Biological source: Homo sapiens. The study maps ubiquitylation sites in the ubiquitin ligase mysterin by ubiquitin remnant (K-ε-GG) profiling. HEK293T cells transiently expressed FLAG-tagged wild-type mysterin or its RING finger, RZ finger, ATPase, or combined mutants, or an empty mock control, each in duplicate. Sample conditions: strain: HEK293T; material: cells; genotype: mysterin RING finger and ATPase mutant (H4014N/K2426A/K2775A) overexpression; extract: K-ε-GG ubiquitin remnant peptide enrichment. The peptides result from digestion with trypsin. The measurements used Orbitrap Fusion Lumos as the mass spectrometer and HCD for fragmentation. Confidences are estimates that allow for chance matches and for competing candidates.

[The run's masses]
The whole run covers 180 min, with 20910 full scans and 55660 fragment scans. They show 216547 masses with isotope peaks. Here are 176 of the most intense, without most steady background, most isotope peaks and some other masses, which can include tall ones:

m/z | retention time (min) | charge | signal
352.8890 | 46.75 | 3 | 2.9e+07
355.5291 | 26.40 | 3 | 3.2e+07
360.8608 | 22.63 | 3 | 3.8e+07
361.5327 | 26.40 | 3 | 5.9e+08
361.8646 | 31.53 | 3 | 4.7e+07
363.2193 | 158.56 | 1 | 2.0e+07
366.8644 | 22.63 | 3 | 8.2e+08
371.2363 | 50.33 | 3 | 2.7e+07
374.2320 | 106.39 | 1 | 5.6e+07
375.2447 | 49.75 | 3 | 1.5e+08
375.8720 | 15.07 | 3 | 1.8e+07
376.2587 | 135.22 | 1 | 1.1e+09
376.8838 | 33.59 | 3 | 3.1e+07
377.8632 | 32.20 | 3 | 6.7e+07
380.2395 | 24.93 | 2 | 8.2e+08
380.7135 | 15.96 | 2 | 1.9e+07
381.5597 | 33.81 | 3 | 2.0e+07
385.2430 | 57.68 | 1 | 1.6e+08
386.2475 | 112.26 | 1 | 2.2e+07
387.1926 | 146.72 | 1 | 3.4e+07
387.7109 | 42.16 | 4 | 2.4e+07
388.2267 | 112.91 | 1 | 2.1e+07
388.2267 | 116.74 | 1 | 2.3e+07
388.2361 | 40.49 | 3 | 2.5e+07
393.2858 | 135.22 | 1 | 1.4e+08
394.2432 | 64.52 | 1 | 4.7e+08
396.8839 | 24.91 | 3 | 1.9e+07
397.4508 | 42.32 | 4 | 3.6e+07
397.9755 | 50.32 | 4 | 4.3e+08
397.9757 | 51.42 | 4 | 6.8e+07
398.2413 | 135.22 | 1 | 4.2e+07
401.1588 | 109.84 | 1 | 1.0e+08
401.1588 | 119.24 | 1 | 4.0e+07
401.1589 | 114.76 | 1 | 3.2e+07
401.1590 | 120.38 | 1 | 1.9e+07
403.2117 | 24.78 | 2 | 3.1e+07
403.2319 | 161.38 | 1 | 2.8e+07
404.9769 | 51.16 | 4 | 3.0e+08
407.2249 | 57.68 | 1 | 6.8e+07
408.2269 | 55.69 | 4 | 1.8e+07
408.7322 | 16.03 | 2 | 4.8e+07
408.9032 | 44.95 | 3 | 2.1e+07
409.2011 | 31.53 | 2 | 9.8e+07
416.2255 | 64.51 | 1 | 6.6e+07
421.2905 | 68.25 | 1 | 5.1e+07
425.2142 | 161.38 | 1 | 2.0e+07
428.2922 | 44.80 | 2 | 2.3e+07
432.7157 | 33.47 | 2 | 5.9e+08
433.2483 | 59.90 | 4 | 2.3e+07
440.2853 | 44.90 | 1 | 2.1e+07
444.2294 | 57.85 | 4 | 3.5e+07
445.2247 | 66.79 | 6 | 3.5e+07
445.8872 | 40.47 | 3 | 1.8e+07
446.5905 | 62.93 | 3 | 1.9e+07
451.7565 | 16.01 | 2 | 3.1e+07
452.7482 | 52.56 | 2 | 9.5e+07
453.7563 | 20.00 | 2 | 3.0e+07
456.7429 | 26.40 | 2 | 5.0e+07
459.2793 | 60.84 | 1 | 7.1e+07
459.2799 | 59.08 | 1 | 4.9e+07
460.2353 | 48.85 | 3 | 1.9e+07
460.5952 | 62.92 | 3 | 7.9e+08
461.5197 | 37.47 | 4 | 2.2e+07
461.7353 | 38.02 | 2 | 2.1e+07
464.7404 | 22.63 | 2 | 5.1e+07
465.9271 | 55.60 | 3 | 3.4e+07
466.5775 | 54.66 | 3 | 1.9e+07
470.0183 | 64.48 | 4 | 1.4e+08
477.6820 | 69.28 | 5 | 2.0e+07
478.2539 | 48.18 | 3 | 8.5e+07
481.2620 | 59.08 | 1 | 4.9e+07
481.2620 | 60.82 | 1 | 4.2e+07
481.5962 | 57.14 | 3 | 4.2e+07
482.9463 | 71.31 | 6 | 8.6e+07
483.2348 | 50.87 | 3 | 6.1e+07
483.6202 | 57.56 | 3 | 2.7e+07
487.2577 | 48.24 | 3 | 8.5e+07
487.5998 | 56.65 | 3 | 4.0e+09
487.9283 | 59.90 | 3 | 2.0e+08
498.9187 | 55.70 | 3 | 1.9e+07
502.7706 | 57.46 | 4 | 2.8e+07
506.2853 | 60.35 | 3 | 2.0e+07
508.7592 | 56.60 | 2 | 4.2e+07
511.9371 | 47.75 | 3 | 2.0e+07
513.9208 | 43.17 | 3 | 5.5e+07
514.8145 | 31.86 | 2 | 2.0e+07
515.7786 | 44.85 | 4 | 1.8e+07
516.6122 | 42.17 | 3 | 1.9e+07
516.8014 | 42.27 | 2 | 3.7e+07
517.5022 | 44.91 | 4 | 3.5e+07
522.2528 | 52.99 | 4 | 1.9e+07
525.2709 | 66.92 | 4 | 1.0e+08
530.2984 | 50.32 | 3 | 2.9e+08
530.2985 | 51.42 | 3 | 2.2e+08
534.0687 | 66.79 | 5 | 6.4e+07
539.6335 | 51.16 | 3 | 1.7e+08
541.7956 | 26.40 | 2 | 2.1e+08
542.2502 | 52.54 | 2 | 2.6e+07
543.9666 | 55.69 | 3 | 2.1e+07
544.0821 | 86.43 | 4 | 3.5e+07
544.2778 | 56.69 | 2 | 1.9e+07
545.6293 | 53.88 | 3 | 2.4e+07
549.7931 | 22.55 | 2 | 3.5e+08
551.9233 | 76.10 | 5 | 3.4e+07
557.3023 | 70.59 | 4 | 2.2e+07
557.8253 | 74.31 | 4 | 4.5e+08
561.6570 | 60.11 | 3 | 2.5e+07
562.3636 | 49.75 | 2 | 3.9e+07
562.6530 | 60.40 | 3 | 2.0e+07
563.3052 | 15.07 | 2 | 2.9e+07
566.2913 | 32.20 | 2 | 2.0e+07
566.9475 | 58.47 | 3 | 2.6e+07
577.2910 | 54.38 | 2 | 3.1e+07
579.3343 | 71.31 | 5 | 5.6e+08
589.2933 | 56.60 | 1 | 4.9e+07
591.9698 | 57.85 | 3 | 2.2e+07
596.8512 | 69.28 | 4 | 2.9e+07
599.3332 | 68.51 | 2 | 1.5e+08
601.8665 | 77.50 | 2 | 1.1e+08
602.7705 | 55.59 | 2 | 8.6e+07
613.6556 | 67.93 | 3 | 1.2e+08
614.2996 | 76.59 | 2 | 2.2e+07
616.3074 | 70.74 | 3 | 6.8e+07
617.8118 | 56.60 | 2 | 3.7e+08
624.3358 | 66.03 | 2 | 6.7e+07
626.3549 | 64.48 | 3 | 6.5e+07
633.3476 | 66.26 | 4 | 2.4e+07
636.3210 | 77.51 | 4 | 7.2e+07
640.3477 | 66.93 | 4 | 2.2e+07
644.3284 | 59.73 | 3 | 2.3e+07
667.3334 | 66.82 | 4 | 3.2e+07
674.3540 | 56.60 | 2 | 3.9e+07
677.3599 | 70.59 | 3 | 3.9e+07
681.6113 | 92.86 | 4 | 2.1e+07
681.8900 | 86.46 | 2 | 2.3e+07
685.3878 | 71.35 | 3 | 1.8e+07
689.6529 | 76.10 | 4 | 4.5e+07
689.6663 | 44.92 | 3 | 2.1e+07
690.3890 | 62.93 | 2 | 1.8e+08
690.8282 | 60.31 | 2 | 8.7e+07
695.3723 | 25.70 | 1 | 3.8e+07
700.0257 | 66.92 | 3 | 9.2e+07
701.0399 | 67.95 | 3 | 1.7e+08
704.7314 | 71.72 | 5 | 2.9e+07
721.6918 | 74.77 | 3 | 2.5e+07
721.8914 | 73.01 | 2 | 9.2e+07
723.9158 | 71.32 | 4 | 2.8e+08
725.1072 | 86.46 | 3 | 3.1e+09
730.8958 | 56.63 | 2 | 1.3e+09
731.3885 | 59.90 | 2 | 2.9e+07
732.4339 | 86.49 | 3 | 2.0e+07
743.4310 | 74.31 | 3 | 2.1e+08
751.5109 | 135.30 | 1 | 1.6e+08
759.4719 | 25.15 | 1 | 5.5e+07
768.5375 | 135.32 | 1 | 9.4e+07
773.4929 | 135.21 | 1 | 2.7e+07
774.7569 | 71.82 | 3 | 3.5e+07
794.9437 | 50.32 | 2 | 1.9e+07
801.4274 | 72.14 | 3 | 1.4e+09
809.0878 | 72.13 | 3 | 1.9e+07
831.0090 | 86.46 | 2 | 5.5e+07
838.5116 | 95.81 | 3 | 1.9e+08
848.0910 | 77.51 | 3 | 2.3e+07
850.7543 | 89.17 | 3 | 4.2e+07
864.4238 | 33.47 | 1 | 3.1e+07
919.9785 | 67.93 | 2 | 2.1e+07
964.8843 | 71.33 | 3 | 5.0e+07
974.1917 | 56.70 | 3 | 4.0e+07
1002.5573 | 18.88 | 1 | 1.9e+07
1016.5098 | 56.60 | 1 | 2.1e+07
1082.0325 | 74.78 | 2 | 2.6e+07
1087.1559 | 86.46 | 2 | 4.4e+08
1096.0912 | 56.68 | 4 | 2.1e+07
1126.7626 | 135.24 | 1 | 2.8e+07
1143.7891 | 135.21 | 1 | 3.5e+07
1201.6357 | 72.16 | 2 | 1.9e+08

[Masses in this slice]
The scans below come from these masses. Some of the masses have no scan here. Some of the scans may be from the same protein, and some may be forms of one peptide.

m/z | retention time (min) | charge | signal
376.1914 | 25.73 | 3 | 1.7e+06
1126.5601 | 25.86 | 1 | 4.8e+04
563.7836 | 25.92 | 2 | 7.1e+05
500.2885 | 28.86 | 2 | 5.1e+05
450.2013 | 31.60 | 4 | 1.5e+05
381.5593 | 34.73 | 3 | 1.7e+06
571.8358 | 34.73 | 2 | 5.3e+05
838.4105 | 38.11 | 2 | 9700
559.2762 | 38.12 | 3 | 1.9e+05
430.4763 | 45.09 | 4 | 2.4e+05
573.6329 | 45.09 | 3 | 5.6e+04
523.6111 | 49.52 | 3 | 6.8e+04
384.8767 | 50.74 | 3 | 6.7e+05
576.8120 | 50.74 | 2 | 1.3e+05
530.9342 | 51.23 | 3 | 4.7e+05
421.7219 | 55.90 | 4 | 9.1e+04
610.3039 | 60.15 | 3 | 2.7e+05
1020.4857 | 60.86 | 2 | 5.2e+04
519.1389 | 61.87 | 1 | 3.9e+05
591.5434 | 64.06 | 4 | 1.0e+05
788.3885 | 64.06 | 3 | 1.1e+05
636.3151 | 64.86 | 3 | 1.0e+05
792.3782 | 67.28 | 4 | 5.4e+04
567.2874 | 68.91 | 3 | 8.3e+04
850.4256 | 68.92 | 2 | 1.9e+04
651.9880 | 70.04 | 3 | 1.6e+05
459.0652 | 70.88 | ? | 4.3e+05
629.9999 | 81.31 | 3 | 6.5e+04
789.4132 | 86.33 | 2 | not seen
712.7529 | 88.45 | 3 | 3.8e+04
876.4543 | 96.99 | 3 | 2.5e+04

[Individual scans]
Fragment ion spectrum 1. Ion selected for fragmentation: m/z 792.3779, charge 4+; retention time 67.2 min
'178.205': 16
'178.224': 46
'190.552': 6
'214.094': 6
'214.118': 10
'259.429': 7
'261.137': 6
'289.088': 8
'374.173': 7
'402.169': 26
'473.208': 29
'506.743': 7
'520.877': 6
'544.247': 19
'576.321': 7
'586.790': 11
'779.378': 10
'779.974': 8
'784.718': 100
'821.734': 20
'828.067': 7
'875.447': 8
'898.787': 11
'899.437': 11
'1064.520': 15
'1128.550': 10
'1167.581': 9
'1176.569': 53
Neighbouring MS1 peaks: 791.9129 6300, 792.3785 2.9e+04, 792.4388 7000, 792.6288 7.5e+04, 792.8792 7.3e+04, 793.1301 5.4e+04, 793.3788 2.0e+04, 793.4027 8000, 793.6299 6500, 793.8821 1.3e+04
Best candidate: (+42.01)-MDLAAAAEPGAGSQHLEVRDEVAEK(+114.04)C(+57.02)QK
Assignment confidence: 0.55
Other contenders: (+42.01)-MDLAAAAEPGAGSQHLEVRDEVAEKC(+57.02)QK(+114.04), 0.05
Protein: DNA replication licensing factor MCM6 (MCM6, Q14566), if the peptide is right
Fragment matches, taking the likeliest candidate: 1176.569 y20^2; 784.718 y20^3; 289.088 b2 +(+42.01)-MD; 402.169 b3 +L; 473.208 b4 +A; 544.247 b5 +A; 1167.581 y20-18^2; 374.173 a3; 214.118 internal-AAA

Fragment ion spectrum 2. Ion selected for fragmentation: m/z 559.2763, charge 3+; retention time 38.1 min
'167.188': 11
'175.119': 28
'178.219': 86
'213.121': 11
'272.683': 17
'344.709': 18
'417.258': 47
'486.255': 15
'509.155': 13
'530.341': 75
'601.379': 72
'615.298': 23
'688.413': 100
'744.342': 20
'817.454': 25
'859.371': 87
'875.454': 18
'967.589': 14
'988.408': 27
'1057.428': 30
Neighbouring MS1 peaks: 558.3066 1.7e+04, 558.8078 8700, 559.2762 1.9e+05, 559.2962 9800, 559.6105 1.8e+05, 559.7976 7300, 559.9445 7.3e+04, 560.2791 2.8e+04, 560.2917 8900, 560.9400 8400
Best candidate: KVEEEEDESALK(+114.04)R
Assignment confidence: 0.99
Protein: DNA replication licensing factor MCM6 (MCM6, Q14566)
Fragment matches: 175.119 y1 +R; 417.258 y2 +K(+114.04); 530.341 y3 +L; 601.379 y4 +A; 688.413 y5 +S; 344.709 y5^2; 817.454 y6 +E; 486.255 b4; 615.298 b5 +E; 744.342 b6 +E; 859.371 b7 +D; 988.408 b8 +E; 1057.428 b9-18

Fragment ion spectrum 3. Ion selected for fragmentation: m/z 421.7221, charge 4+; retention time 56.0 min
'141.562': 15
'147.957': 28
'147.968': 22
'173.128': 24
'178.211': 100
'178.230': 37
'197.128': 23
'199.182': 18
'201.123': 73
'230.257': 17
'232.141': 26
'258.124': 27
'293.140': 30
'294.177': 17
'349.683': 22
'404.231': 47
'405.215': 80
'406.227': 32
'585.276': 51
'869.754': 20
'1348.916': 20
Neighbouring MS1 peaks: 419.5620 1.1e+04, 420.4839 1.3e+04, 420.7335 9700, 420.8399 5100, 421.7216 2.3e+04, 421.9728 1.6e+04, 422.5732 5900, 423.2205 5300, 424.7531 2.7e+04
Best candidate: DIK(+114.04)SDSILLTHDGR
Assignment confidence: 0.90
Protein: Serine/threonine-protein kinase PAK 4 (PAK4, O96013)
Fragment matches: 232.141 y2 +GR; 585.276 y5 +THD; 293.140 y5^2; 349.683 y6^2 +L; 406.227 y7^2 +L; 405.215 y11^3; 201.123 a2

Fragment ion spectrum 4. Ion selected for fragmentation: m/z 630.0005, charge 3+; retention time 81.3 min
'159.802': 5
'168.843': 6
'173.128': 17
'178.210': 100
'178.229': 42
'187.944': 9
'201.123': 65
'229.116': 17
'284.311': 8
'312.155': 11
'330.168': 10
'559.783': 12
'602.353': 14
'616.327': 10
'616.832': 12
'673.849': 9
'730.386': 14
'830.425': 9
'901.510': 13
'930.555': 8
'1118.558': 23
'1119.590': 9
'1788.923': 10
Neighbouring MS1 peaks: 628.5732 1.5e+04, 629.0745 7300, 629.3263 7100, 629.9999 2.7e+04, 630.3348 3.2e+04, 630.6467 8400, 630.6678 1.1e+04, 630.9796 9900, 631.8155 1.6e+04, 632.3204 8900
Best candidate: DITVLDLGC(+57.02)GK(+114.04)GGDLLK
Assignment confidence: 0.99
Protein: mRNA cap guanine-N(7) methyltransferase (RNMT, O43148)
Fragment matches: 602.353 y6; 901.510 y8 +GK(+114.04); 1118.558 y10 +GC(+57.02); 559.783 y10^2; 616.327 y11^2 +L; 673.849 y12^2 +D; 730.386 y13^2 +L; 830.425 y15^2 +TV; 229.116 b2 +DI; 330.168 b3 +T; 312.155 b3-18; 201.123 a2; 616.832 y11^2+i

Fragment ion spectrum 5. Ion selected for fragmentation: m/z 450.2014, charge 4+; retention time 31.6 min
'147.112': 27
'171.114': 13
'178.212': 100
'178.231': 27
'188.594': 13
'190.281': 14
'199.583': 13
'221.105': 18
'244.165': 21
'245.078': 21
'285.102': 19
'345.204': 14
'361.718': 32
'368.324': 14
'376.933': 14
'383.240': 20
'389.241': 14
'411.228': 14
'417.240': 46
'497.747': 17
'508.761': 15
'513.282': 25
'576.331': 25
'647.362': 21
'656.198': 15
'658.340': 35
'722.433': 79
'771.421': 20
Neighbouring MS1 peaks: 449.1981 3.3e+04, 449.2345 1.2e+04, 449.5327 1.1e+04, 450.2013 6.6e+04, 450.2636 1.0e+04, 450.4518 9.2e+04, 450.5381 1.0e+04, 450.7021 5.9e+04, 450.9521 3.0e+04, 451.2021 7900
Best candidate: M(+15.99)HC(+57.02)C(+57.02)DEVQPK(+114.04)HVK
Assignment confidence: 0.90
Protein: DNA replication licensing factor MCM6 (MCM6, Q14566)
Fragment matches: 147.112 y1 +K; 383.240 y3 +HV; 722.433 y5 +PK(+114.04); 361.718 y5^2; 285.102 b2 +M(+15.99)H; 417.240 y6-17^2; 221.105 b2-64

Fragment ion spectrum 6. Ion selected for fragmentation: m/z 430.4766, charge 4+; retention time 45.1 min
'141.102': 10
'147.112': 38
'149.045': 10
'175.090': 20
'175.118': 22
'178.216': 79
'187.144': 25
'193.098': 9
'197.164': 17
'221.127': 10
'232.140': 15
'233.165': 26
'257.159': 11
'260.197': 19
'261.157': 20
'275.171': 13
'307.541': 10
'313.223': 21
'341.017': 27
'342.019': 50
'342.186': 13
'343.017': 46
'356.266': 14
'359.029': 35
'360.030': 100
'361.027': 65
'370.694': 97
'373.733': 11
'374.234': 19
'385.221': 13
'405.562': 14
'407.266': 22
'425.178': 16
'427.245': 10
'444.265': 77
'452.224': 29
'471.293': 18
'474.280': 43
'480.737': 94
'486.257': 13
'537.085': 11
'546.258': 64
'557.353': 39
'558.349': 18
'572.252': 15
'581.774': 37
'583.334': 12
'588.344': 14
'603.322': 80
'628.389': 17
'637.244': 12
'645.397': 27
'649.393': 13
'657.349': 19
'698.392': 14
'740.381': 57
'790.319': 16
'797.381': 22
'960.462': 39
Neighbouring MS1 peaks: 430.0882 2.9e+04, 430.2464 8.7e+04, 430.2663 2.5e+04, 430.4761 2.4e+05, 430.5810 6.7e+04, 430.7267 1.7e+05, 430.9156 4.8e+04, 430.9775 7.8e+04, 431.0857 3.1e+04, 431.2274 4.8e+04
Best candidate: KALMLAMGYHEK(+114.04)GR
Assignment confidence: 0.99
Protein: NEDD8 ultimate buster 1 (NUB1, Q9Y5A7)
Fragment matches: 175.118 y1 +R; 232.140 y2 +G; 474.280 y3 +K(+114.04); 603.322 y4 +E; 740.381 y5 +H; 370.694 y5^2; 452.224 y6^2 +Y; 960.462 y7 +G; 480.737 y7^2; 546.258 y8^2 +M; 581.774 y9^2 +A; 313.223 b3 +KAL; 444.265 b4 +M; 557.353 b5 +L; 628.389 b6 +A; 427.245 b4-17

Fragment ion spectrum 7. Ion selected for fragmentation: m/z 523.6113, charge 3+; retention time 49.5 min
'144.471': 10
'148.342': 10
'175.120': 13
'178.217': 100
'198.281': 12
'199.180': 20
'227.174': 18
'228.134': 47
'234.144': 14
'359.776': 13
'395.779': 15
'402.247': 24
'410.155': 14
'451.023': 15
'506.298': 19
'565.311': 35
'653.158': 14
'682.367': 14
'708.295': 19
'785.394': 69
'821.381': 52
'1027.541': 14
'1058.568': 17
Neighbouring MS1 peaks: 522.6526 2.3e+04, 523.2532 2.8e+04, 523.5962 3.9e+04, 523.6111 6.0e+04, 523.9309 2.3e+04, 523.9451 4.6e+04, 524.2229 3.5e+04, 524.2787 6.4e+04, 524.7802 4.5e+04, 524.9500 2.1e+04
Best candidate: VQVTNK(+114.04)GYYNLR
Assignment confidence: 0.99
Protein: Diacylglycerol kinase epsilon (DGKE, P52429)
Fragment matches: 175.120 y1 +R; 402.247 y3 +NL; 565.311 y4 +Y; 785.394 y6 +GY; 1027.541 y7 +K(+114.04); 228.134 b2 +VQ

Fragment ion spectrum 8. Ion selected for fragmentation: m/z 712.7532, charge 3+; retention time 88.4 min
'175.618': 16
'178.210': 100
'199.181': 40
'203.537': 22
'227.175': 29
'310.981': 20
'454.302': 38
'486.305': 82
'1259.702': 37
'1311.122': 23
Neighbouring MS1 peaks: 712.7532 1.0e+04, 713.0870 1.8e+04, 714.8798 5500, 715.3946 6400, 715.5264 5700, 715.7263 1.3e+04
Best candidate: ILLNPVQVFDVTK(+114.04)TPPIK
Assignment confidence: 0.55
Protein: Diacylglycerol kinase epsilon (DGKE, P52429), if the peptide is right
Fragment matches: 1259.702 y10; 227.175 b2 +IL; 454.302 b4 +LN; 199.181 a2

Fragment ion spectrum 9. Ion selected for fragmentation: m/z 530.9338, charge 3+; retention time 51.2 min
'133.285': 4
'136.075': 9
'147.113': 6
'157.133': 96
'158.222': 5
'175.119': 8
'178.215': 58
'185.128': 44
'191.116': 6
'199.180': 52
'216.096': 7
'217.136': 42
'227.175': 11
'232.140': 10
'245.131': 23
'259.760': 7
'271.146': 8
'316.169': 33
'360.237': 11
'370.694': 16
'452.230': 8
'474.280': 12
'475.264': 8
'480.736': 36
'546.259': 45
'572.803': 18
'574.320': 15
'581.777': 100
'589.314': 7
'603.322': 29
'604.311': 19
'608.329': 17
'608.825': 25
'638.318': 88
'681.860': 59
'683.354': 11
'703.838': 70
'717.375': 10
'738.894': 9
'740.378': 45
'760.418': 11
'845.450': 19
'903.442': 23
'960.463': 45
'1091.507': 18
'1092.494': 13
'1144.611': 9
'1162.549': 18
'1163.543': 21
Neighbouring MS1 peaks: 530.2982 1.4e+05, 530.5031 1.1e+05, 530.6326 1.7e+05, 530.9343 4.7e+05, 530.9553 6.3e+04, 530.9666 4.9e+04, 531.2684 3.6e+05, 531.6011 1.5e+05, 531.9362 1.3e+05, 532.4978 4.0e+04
Compared with scan 6, the neutral mass is about 128.10 Da lighter. The peaks in common include that scan's y4, y5, y5^2, y6^2, y7, y7^2, y8^2 and y9^2. Moved by the same mass: scan 6's b3 to 185.128 (b2 here), b4 to 316.169 (b3 here).
Best candidate: ALMLAMGYHEK(+114.04)GR
Assignment confidence: 0.99
Protein: NEDD8 ultimate buster 1 (NUB1, Q9Y5A7)
Fragment matches: 175.119 y1 +R; 232.140 y2 +G; 474.280 y3 +K(+114.04); 603.322 y4 +E; 740.378 y5 +H; 370.694 y5^2; 903.442 y6 +Y; 452.230 y6^2; 960.463 y7 +G; 480.736 y7^2; 1091.507 y8 +M; 546.259 y8^2; 1162.549 y9 +A; 581.777 y9^2; 638.318 y10^2 +L; 703.838 y11^2 +M; 185.128 b2 +AL; 316.169 b3 +M; 157.133 a2; 217.136 internal-LM-28; 245.131 internal-LM; 136.075 Imm-Y; 1163.543 y9+i

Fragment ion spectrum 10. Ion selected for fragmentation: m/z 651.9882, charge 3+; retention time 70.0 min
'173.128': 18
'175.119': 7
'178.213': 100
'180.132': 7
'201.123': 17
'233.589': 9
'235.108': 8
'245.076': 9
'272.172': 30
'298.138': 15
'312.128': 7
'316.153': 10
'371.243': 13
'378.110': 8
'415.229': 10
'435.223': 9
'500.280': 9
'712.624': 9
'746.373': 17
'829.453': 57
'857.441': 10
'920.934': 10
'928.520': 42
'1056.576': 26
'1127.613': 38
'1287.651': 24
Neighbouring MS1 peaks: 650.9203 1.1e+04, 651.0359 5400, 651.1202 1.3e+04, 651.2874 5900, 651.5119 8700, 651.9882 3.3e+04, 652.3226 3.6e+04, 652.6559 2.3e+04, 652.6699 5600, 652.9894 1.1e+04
Best candidate: LSDFGFC(+57.02)AQVSK(+114.04)EVPR
Assignment confidence: 0.99
Protein: Serine/threonine-protein kinase PAK 4 (PAK4, O96013)
Fragment matches: 175.119 y1 +R; 272.172 y2 +P; 371.243 y3 +V; 500.280 y4 +E; 829.453 y6 +SK(+114.04); 415.229 y6^2; 928.520 y7 +V; 1056.576 y8 +Q; 1127.613 y9 +A; 1287.651 y10 +C(+57.02); 746.373 y12^2 +GF; 920.934 y15^2 +SDF; 201.123 b2 +LS; 316.153 b3 +D; 298.138 b3-18; 173.128 a2

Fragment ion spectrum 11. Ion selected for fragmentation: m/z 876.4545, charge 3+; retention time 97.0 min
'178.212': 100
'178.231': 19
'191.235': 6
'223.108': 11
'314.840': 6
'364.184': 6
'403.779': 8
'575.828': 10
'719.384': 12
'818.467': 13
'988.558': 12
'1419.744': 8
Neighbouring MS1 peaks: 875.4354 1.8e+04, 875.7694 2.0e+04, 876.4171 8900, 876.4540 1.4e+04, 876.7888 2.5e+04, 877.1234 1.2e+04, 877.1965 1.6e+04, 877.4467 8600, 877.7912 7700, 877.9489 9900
Best candidate: SYLDNFIK(+114.04)IGEGSTGIVC(+57.02)IATVR
Assignment confidence: 0.60
Protein: Serine/threonine-protein kinase PAK 4 (PAK4, O96013), if the peptide is right
Fragment matches: 719.384 y6; 818.467 y7 +V; 988.558 y9 +GI; 1419.744 y14; 364.184 b3 +SYL; 223.108 a2

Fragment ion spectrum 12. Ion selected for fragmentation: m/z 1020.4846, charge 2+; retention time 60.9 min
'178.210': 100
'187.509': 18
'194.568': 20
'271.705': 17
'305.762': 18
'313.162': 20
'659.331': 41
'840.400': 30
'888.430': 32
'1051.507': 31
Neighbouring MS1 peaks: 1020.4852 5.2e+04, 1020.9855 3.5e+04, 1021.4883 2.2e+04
Best candidate: DVEQQFK(+114.04)YTQPNIC(+57.02)R
Assignment confidence: 0.60
Protein: DNA replication licensing factor MCM6 (MCM6, Q14566), if the peptide is right
Fragment matches: 659.331 y5; 888.430 y7 +TQ; 1051.507 y8 +Y; 840.400 y12-17^2

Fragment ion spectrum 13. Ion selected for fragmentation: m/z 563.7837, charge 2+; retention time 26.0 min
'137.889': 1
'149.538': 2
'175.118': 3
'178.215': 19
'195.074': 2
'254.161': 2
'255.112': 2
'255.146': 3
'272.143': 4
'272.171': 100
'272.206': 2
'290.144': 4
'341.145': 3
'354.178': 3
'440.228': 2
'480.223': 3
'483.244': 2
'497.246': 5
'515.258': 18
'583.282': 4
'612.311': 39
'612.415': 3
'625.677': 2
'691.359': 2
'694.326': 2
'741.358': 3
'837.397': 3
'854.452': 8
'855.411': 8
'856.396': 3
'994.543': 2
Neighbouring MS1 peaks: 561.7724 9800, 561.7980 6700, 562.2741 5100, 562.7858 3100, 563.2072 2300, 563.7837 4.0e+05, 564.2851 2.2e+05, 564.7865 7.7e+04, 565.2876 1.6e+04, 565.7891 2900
Best candidate: GSQK(+114.04)PQDPR
Assignment confidence: 0.99
Protein: E3 ubiquitin-protein ligase RNF5 (RNF5, Q99942)
Fragment matches: 175.118 y1 +R; 272.171 y2 +P; 854.452 y6; 515.258 b4; 612.311 b5 +P; 855.411 b7 +QD; 254.161 y2-18; 255.146 y2-17; 483.244 y7-17^2; 255.112 b3-18; 497.246 b4-18; 837.397 b7-18; 341.145 internal-PQD; 583.282 internal-K(+114.04)PQD

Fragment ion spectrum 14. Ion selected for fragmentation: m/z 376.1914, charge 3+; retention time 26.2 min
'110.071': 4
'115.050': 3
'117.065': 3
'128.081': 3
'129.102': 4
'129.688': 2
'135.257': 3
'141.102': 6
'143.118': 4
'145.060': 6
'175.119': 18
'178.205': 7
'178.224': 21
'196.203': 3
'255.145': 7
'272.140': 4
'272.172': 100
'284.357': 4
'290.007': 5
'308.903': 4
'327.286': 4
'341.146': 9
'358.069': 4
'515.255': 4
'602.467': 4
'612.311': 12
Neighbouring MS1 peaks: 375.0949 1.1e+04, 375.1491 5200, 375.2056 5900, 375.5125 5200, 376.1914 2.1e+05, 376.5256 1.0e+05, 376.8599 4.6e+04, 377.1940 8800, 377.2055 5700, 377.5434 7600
Same neutral mass as scan 13, at another charge and at about the same time. Shared peaks include that scan's b4, b5, y1 and y2.
Best candidate: GSQK(+114.04)PQDPR
Assignment confidence: 0.99
Protein: E3 ubiquitin-protein ligase RNF5 (RNF5, Q99942)
Fragment matches: 175.119 y1 +R; 272.172 y2 +P; 145.060 b2 +GS; 515.255 b4 +QK(+114.04); 612.311 b5 +P; 255.145 y2-17; 117.065 a2; 341.146 internal-PQD

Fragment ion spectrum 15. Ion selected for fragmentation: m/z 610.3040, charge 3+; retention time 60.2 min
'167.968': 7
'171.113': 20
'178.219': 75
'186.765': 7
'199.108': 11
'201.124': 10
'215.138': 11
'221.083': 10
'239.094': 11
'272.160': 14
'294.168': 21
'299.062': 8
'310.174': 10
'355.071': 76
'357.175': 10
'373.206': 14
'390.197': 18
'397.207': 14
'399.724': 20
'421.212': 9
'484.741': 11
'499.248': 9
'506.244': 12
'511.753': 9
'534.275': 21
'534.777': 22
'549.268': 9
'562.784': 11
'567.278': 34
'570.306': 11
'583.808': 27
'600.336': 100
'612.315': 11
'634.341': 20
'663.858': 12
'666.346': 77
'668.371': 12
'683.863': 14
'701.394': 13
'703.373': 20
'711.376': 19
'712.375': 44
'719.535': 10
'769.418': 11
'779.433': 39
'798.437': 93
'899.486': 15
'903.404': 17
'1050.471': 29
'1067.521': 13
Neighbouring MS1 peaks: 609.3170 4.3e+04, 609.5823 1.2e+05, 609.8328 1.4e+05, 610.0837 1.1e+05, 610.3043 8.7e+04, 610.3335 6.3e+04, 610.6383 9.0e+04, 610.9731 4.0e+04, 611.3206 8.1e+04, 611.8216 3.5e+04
Best candidate: ISK(+114.04)ESEDFIVEQYK
Assignment confidence: 0.90
Protein: DNA replication licensing factor MCM6 (MCM6, Q14566)
Fragment matches: 310.174 y2 +YK; 567.278 y4 +EQ; 666.346 y5 +V; 779.433 y6 +I; 201.124 b2 +IS; 903.404 b7; 1050.471 b8 +F; 421.212 y3-17; 549.268 y4-18; 357.175 internal-VEQ

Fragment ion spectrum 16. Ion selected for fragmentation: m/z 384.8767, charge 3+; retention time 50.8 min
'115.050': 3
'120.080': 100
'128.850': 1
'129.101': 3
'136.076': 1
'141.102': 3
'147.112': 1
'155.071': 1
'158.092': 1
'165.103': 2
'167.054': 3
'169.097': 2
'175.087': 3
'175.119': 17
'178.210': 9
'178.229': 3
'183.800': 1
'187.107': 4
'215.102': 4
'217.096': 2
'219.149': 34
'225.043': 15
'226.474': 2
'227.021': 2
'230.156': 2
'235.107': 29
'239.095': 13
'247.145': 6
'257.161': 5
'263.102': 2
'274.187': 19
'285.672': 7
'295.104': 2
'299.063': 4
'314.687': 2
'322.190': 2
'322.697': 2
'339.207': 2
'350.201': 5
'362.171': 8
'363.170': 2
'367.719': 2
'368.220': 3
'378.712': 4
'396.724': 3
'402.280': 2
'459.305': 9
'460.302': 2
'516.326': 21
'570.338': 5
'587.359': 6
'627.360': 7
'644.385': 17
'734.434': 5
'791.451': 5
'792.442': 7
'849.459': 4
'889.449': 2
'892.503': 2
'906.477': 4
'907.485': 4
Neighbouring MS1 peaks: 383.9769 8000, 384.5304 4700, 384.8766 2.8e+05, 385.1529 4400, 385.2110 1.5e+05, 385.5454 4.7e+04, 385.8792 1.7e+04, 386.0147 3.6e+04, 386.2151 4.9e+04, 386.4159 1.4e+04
Best candidate: FVDFQK(+114.04)VR
Assignment confidence: 0.99
Protein: DNA replication licensing factor MCM6 (MCM6, Q14566)
Fragment matches: 175.119 y1 +R; 274.187 y2 +V; 516.326 y3 +K(+114.04); 644.385 y4 +Q; 322.697 y4^2; 791.451 y5 +F; 906.477 y6 +D; 247.145 b2 +FV; 362.171 b3 +D; 158.092 y1-17; 257.161 y2-17; 627.360 y4-17; 889.449 y6-17; 219.149 a2; 187.107 internal-VD-28; 215.102 internal-VD; 235.107 internal-DF-28; 263.102 internal-DF; 120.080 Imm-F; 907.485 y6+i

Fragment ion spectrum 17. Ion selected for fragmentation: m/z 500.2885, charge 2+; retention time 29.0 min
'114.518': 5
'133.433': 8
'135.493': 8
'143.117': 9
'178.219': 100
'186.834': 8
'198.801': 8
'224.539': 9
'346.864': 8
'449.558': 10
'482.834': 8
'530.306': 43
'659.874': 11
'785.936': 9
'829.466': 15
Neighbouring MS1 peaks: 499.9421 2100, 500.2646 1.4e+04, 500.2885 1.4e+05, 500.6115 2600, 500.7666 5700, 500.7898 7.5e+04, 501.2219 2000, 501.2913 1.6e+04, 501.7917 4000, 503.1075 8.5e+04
Best candidate: LGDALARAGR
Assignment confidence: 0.50
Protein: LON peptidase N-terminal domain and RING finger protein 2 (LONRF2, Q1L5Z9), if the peptide is right
Fragment matches: 530.306 y5; 829.466 y8 +DAL; 143.117 a2

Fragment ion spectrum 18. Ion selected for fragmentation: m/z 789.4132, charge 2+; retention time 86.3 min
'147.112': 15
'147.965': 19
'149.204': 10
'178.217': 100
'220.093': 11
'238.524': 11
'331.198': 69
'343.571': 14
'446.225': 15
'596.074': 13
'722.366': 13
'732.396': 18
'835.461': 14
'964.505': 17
Best candidate: (-17.03)-QLFK(+114.04)ELYIDPSK
Assignment confidence: 0.99
Protein: NEDD8 ultimate buster 1 (NUB1, Q9Y5A7)
Fragment matches: 147.112 y1 +K; 331.198 y3 +PS; 446.225 y4 +D; 722.366 y6 +YI; 835.461 y7 +L; 964.505 y8 +E

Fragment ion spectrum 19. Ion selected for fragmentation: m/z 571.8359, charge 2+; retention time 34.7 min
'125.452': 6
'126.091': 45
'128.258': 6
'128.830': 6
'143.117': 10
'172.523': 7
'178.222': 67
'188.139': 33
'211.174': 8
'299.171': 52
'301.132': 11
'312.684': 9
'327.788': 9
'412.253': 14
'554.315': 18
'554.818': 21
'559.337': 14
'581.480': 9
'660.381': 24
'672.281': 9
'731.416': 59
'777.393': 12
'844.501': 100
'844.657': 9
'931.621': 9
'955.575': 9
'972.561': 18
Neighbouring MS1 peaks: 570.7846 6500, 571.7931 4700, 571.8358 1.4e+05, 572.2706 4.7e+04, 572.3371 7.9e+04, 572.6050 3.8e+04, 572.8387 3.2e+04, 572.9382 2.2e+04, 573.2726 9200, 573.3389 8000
Best candidate: ALNLQK(+114.04)VSR
Assignment confidence: 0.85
Protein: E1A-binding protein p400 (EP400, Q96L91)
Fragment matches: 731.416 y5; 844.501 y6 +L; 299.171 b3 +ALN; 412.253 b4 +L

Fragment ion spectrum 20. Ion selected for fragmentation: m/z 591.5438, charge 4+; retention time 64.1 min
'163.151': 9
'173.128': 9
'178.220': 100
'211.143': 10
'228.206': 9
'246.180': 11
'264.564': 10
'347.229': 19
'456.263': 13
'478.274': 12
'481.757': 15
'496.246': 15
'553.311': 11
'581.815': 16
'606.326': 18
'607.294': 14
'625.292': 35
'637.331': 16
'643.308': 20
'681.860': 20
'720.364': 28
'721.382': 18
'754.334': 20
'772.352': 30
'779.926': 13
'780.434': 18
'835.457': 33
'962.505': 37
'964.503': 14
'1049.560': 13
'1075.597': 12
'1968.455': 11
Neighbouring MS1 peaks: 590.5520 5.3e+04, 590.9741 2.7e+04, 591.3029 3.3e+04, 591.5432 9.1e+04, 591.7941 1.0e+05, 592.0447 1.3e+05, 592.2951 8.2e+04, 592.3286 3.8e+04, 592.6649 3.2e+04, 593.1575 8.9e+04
Best candidate: ELRDEEQTAESIK(+114.04)NQMTVK
Assignment confidence: 0.99
Protein: DNA replication licensing factor MCM6 (MCM6, Q14566)
Fragment matches: 246.180 y2 +VK; 347.229 y3 +T; 478.274 y4 +M; 606.326 y5 +Q; 720.364 y6 +N; 962.505 y7 +K(+114.04); 481.757 y7^2; 1075.597 y8 +I; 581.815 y9^2 +S; 681.860 y11^2 +AE; 643.308 b5; 772.352 b6 +E; 637.331 y10-18^2; 496.246 b4-18; 625.292 b5-18; 754.334 b6-18

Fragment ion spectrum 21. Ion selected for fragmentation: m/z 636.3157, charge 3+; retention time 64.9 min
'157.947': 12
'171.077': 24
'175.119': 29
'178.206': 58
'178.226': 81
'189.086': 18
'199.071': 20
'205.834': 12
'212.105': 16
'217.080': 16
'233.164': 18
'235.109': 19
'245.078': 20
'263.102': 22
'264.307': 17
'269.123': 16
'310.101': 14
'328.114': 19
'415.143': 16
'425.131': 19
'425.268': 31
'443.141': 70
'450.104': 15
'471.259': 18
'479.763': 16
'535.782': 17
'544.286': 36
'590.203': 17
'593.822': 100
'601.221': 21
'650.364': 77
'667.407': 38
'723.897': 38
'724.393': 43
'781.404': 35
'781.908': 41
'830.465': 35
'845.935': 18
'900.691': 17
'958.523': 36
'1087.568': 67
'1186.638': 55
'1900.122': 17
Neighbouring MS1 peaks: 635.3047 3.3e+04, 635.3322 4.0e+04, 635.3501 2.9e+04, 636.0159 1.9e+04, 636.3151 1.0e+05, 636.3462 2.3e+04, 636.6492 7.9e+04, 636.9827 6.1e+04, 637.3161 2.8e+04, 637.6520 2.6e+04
Best candidate: ESEDFIVEQYK(+114.04)HLR
Assignment confidence: 0.99
Protein: DNA replication licensing factor MCM6 (MCM6, Q14566)
Fragment matches: 175.119 y1 +R; 425.268 y3 +HL; 667.407 y4 +K(+114.04); 830.465 y5 +Y; 958.523 y6 +Q; 479.763 y6^2; 1087.568 y7 +E; 544.286 y7^2; 1186.638 y8 +V; 593.822 y8^2; 650.364 y9^2 +I; 723.897 y10^2 +F; 781.404 y11^2 +D; 845.935 y12^2 +E; 217.080 b2 +ES; 471.259 y6-17^2; 535.782 y7-17^2; 199.071 b2-18; 328.114 b3-18; 443.141 b4-18; 590.203 b5-18; 189.086 a2; 235.109 internal-DF-28; 245.078 internal-ED; 263.102 internal-DF; 724.393 y10^2+i; 781.908 y11^2+i

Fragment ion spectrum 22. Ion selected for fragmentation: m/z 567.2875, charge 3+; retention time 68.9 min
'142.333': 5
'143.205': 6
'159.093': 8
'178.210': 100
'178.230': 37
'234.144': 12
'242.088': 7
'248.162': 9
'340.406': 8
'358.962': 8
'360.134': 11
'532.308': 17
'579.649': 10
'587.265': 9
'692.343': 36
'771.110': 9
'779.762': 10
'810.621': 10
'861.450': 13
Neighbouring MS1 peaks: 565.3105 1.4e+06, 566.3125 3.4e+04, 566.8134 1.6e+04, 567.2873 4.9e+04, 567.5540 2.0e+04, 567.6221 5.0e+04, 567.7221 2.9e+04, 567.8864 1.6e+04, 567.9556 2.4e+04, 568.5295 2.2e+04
Best candidate: VK(+114.04)LSDFGFC(+57.02)AQVSK
Assignment confidence: 0.90
Protein: Serine/threonine-protein kinase PAK 4 (PAK4, O96013)
Fragment matches: 234.144 y2 +SK; 532.308 y5 +AQV; 692.343 y6 +C(+57.02); 861.450 b7; 360.134 internal-C(+57.02)AQ

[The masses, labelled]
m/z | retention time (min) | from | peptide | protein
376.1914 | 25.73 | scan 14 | GSQK(+114.04)PQDPR | RNF5
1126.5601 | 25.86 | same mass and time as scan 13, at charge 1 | GSQK(+114.04)PQDPR | RNF5
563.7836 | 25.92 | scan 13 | GSQK(+114.04)PQDPR | RNF5
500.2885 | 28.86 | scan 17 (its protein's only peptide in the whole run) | LGDALARAGR (only a guess) | LONRF2, if the peptide is right (rests on one peptide)
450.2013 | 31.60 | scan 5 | M(+15.99)HC(+57.02)C(+57.02)DEVQPK(+114.04)HVK | MCM6
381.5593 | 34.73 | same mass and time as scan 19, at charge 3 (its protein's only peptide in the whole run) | ALNLQK(+114.04)VSR | EP400 (rests on one peptide)
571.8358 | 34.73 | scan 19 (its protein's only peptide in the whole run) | ALNLQK(+114.04)VSR | EP400 (rests on one peptide)
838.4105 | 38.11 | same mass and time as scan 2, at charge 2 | KVEEEEDESALK(+114.04)R | MCM6
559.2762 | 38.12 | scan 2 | KVEEEEDESALK(+114.04)R | MCM6
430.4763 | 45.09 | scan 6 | KALMLAMGYHEK(+114.04)GR | NUB1
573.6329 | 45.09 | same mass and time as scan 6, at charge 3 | KALMLAMGYHEK(+114.04)GR | NUB1
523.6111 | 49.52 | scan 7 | VQVTNK(+114.04)GYYNLR | DGKE
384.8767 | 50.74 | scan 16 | FVDFQK(+114.04)VR | MCM6
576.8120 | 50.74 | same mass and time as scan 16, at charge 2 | FVDFQK(+114.04)VR | MCM6
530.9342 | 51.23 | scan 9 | ALMLAMGYHEK(+114.04)GR | NUB1
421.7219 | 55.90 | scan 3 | DIK(+114.04)SDSILLTHDGR | PAK4
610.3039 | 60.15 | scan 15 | ISK(+114.04)ESEDFIVEQYK | MCM6
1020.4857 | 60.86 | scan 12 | DVEQQFK(+114.04)YTQPNIC(+57.02)R (uncertain) | MCM6, if the peptide is right
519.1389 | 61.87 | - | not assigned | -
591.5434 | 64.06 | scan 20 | ELRDEEQTAESIK(+114.04)NQMTVK | MCM6
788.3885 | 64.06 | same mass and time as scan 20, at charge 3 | ELRDEEQTAESIK(+114.04)NQMTVK | MCM6
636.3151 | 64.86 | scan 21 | ESEDFIVEQYK(+114.04)HLR | MCM6
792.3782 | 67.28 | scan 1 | (+42.01)-MDLAAAAEPGAGSQHLEVRDEVAEK(+114.04)C(+57.02)QK (uncertain) | MCM6, if the peptide is right
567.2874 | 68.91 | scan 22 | VK(+114.04)LSDFGFC(+57.02)AQVSK | PAK4
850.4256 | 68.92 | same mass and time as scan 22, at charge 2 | VK(+114.04)LSDFGFC(+57.02)AQVSK | PAK4
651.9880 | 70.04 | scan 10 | LSDFGFC(+57.02)AQVSK(+114.04)EVPR | PAK4
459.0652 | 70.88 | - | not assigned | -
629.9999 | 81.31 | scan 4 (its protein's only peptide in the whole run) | DITVLDLGC(+57.02)GK(+114.04)GGDLLK | RNMT (rests on one peptide)
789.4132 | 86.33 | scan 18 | (-17.03)-QLFK(+114.04)ELYIDPSK | NUB1
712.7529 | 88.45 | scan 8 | ILLNPVQVFDVTK(+114.04)TPPIK (uncertain) | DGKE, if the peptide is right
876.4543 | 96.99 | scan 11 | SYLDNFIK(+114.04)IGEGSTGIVC(+57.02)IATVR (uncertain) | PAK4, if the peptide is right

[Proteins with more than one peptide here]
- Scans 2, 5, 15, 16, 20 and 21: 6 peptides of DNA replication licensing factor MCM6 (MCM6, Q14566). These scans cover residues 200-207, 314-332, 586-602, 634-646 and 733-745 of its 821 residues. Scans 1 and 12 may belong here too.
- Scans 3, 10 and 22: 3 peptides of Serine/threonine-protein kinase PAK 4 (PAK4, O96013). These scans cover residues 440-471 of its 591 residues. Scan 11 may belong here too.
- Scans 6, 9 and 18: 3 peptides of NEDD8 ultimate buster 1 (NUB1, Q9Y5A7). These scans cover residues 231-244 and 368-379 of its 615 residues.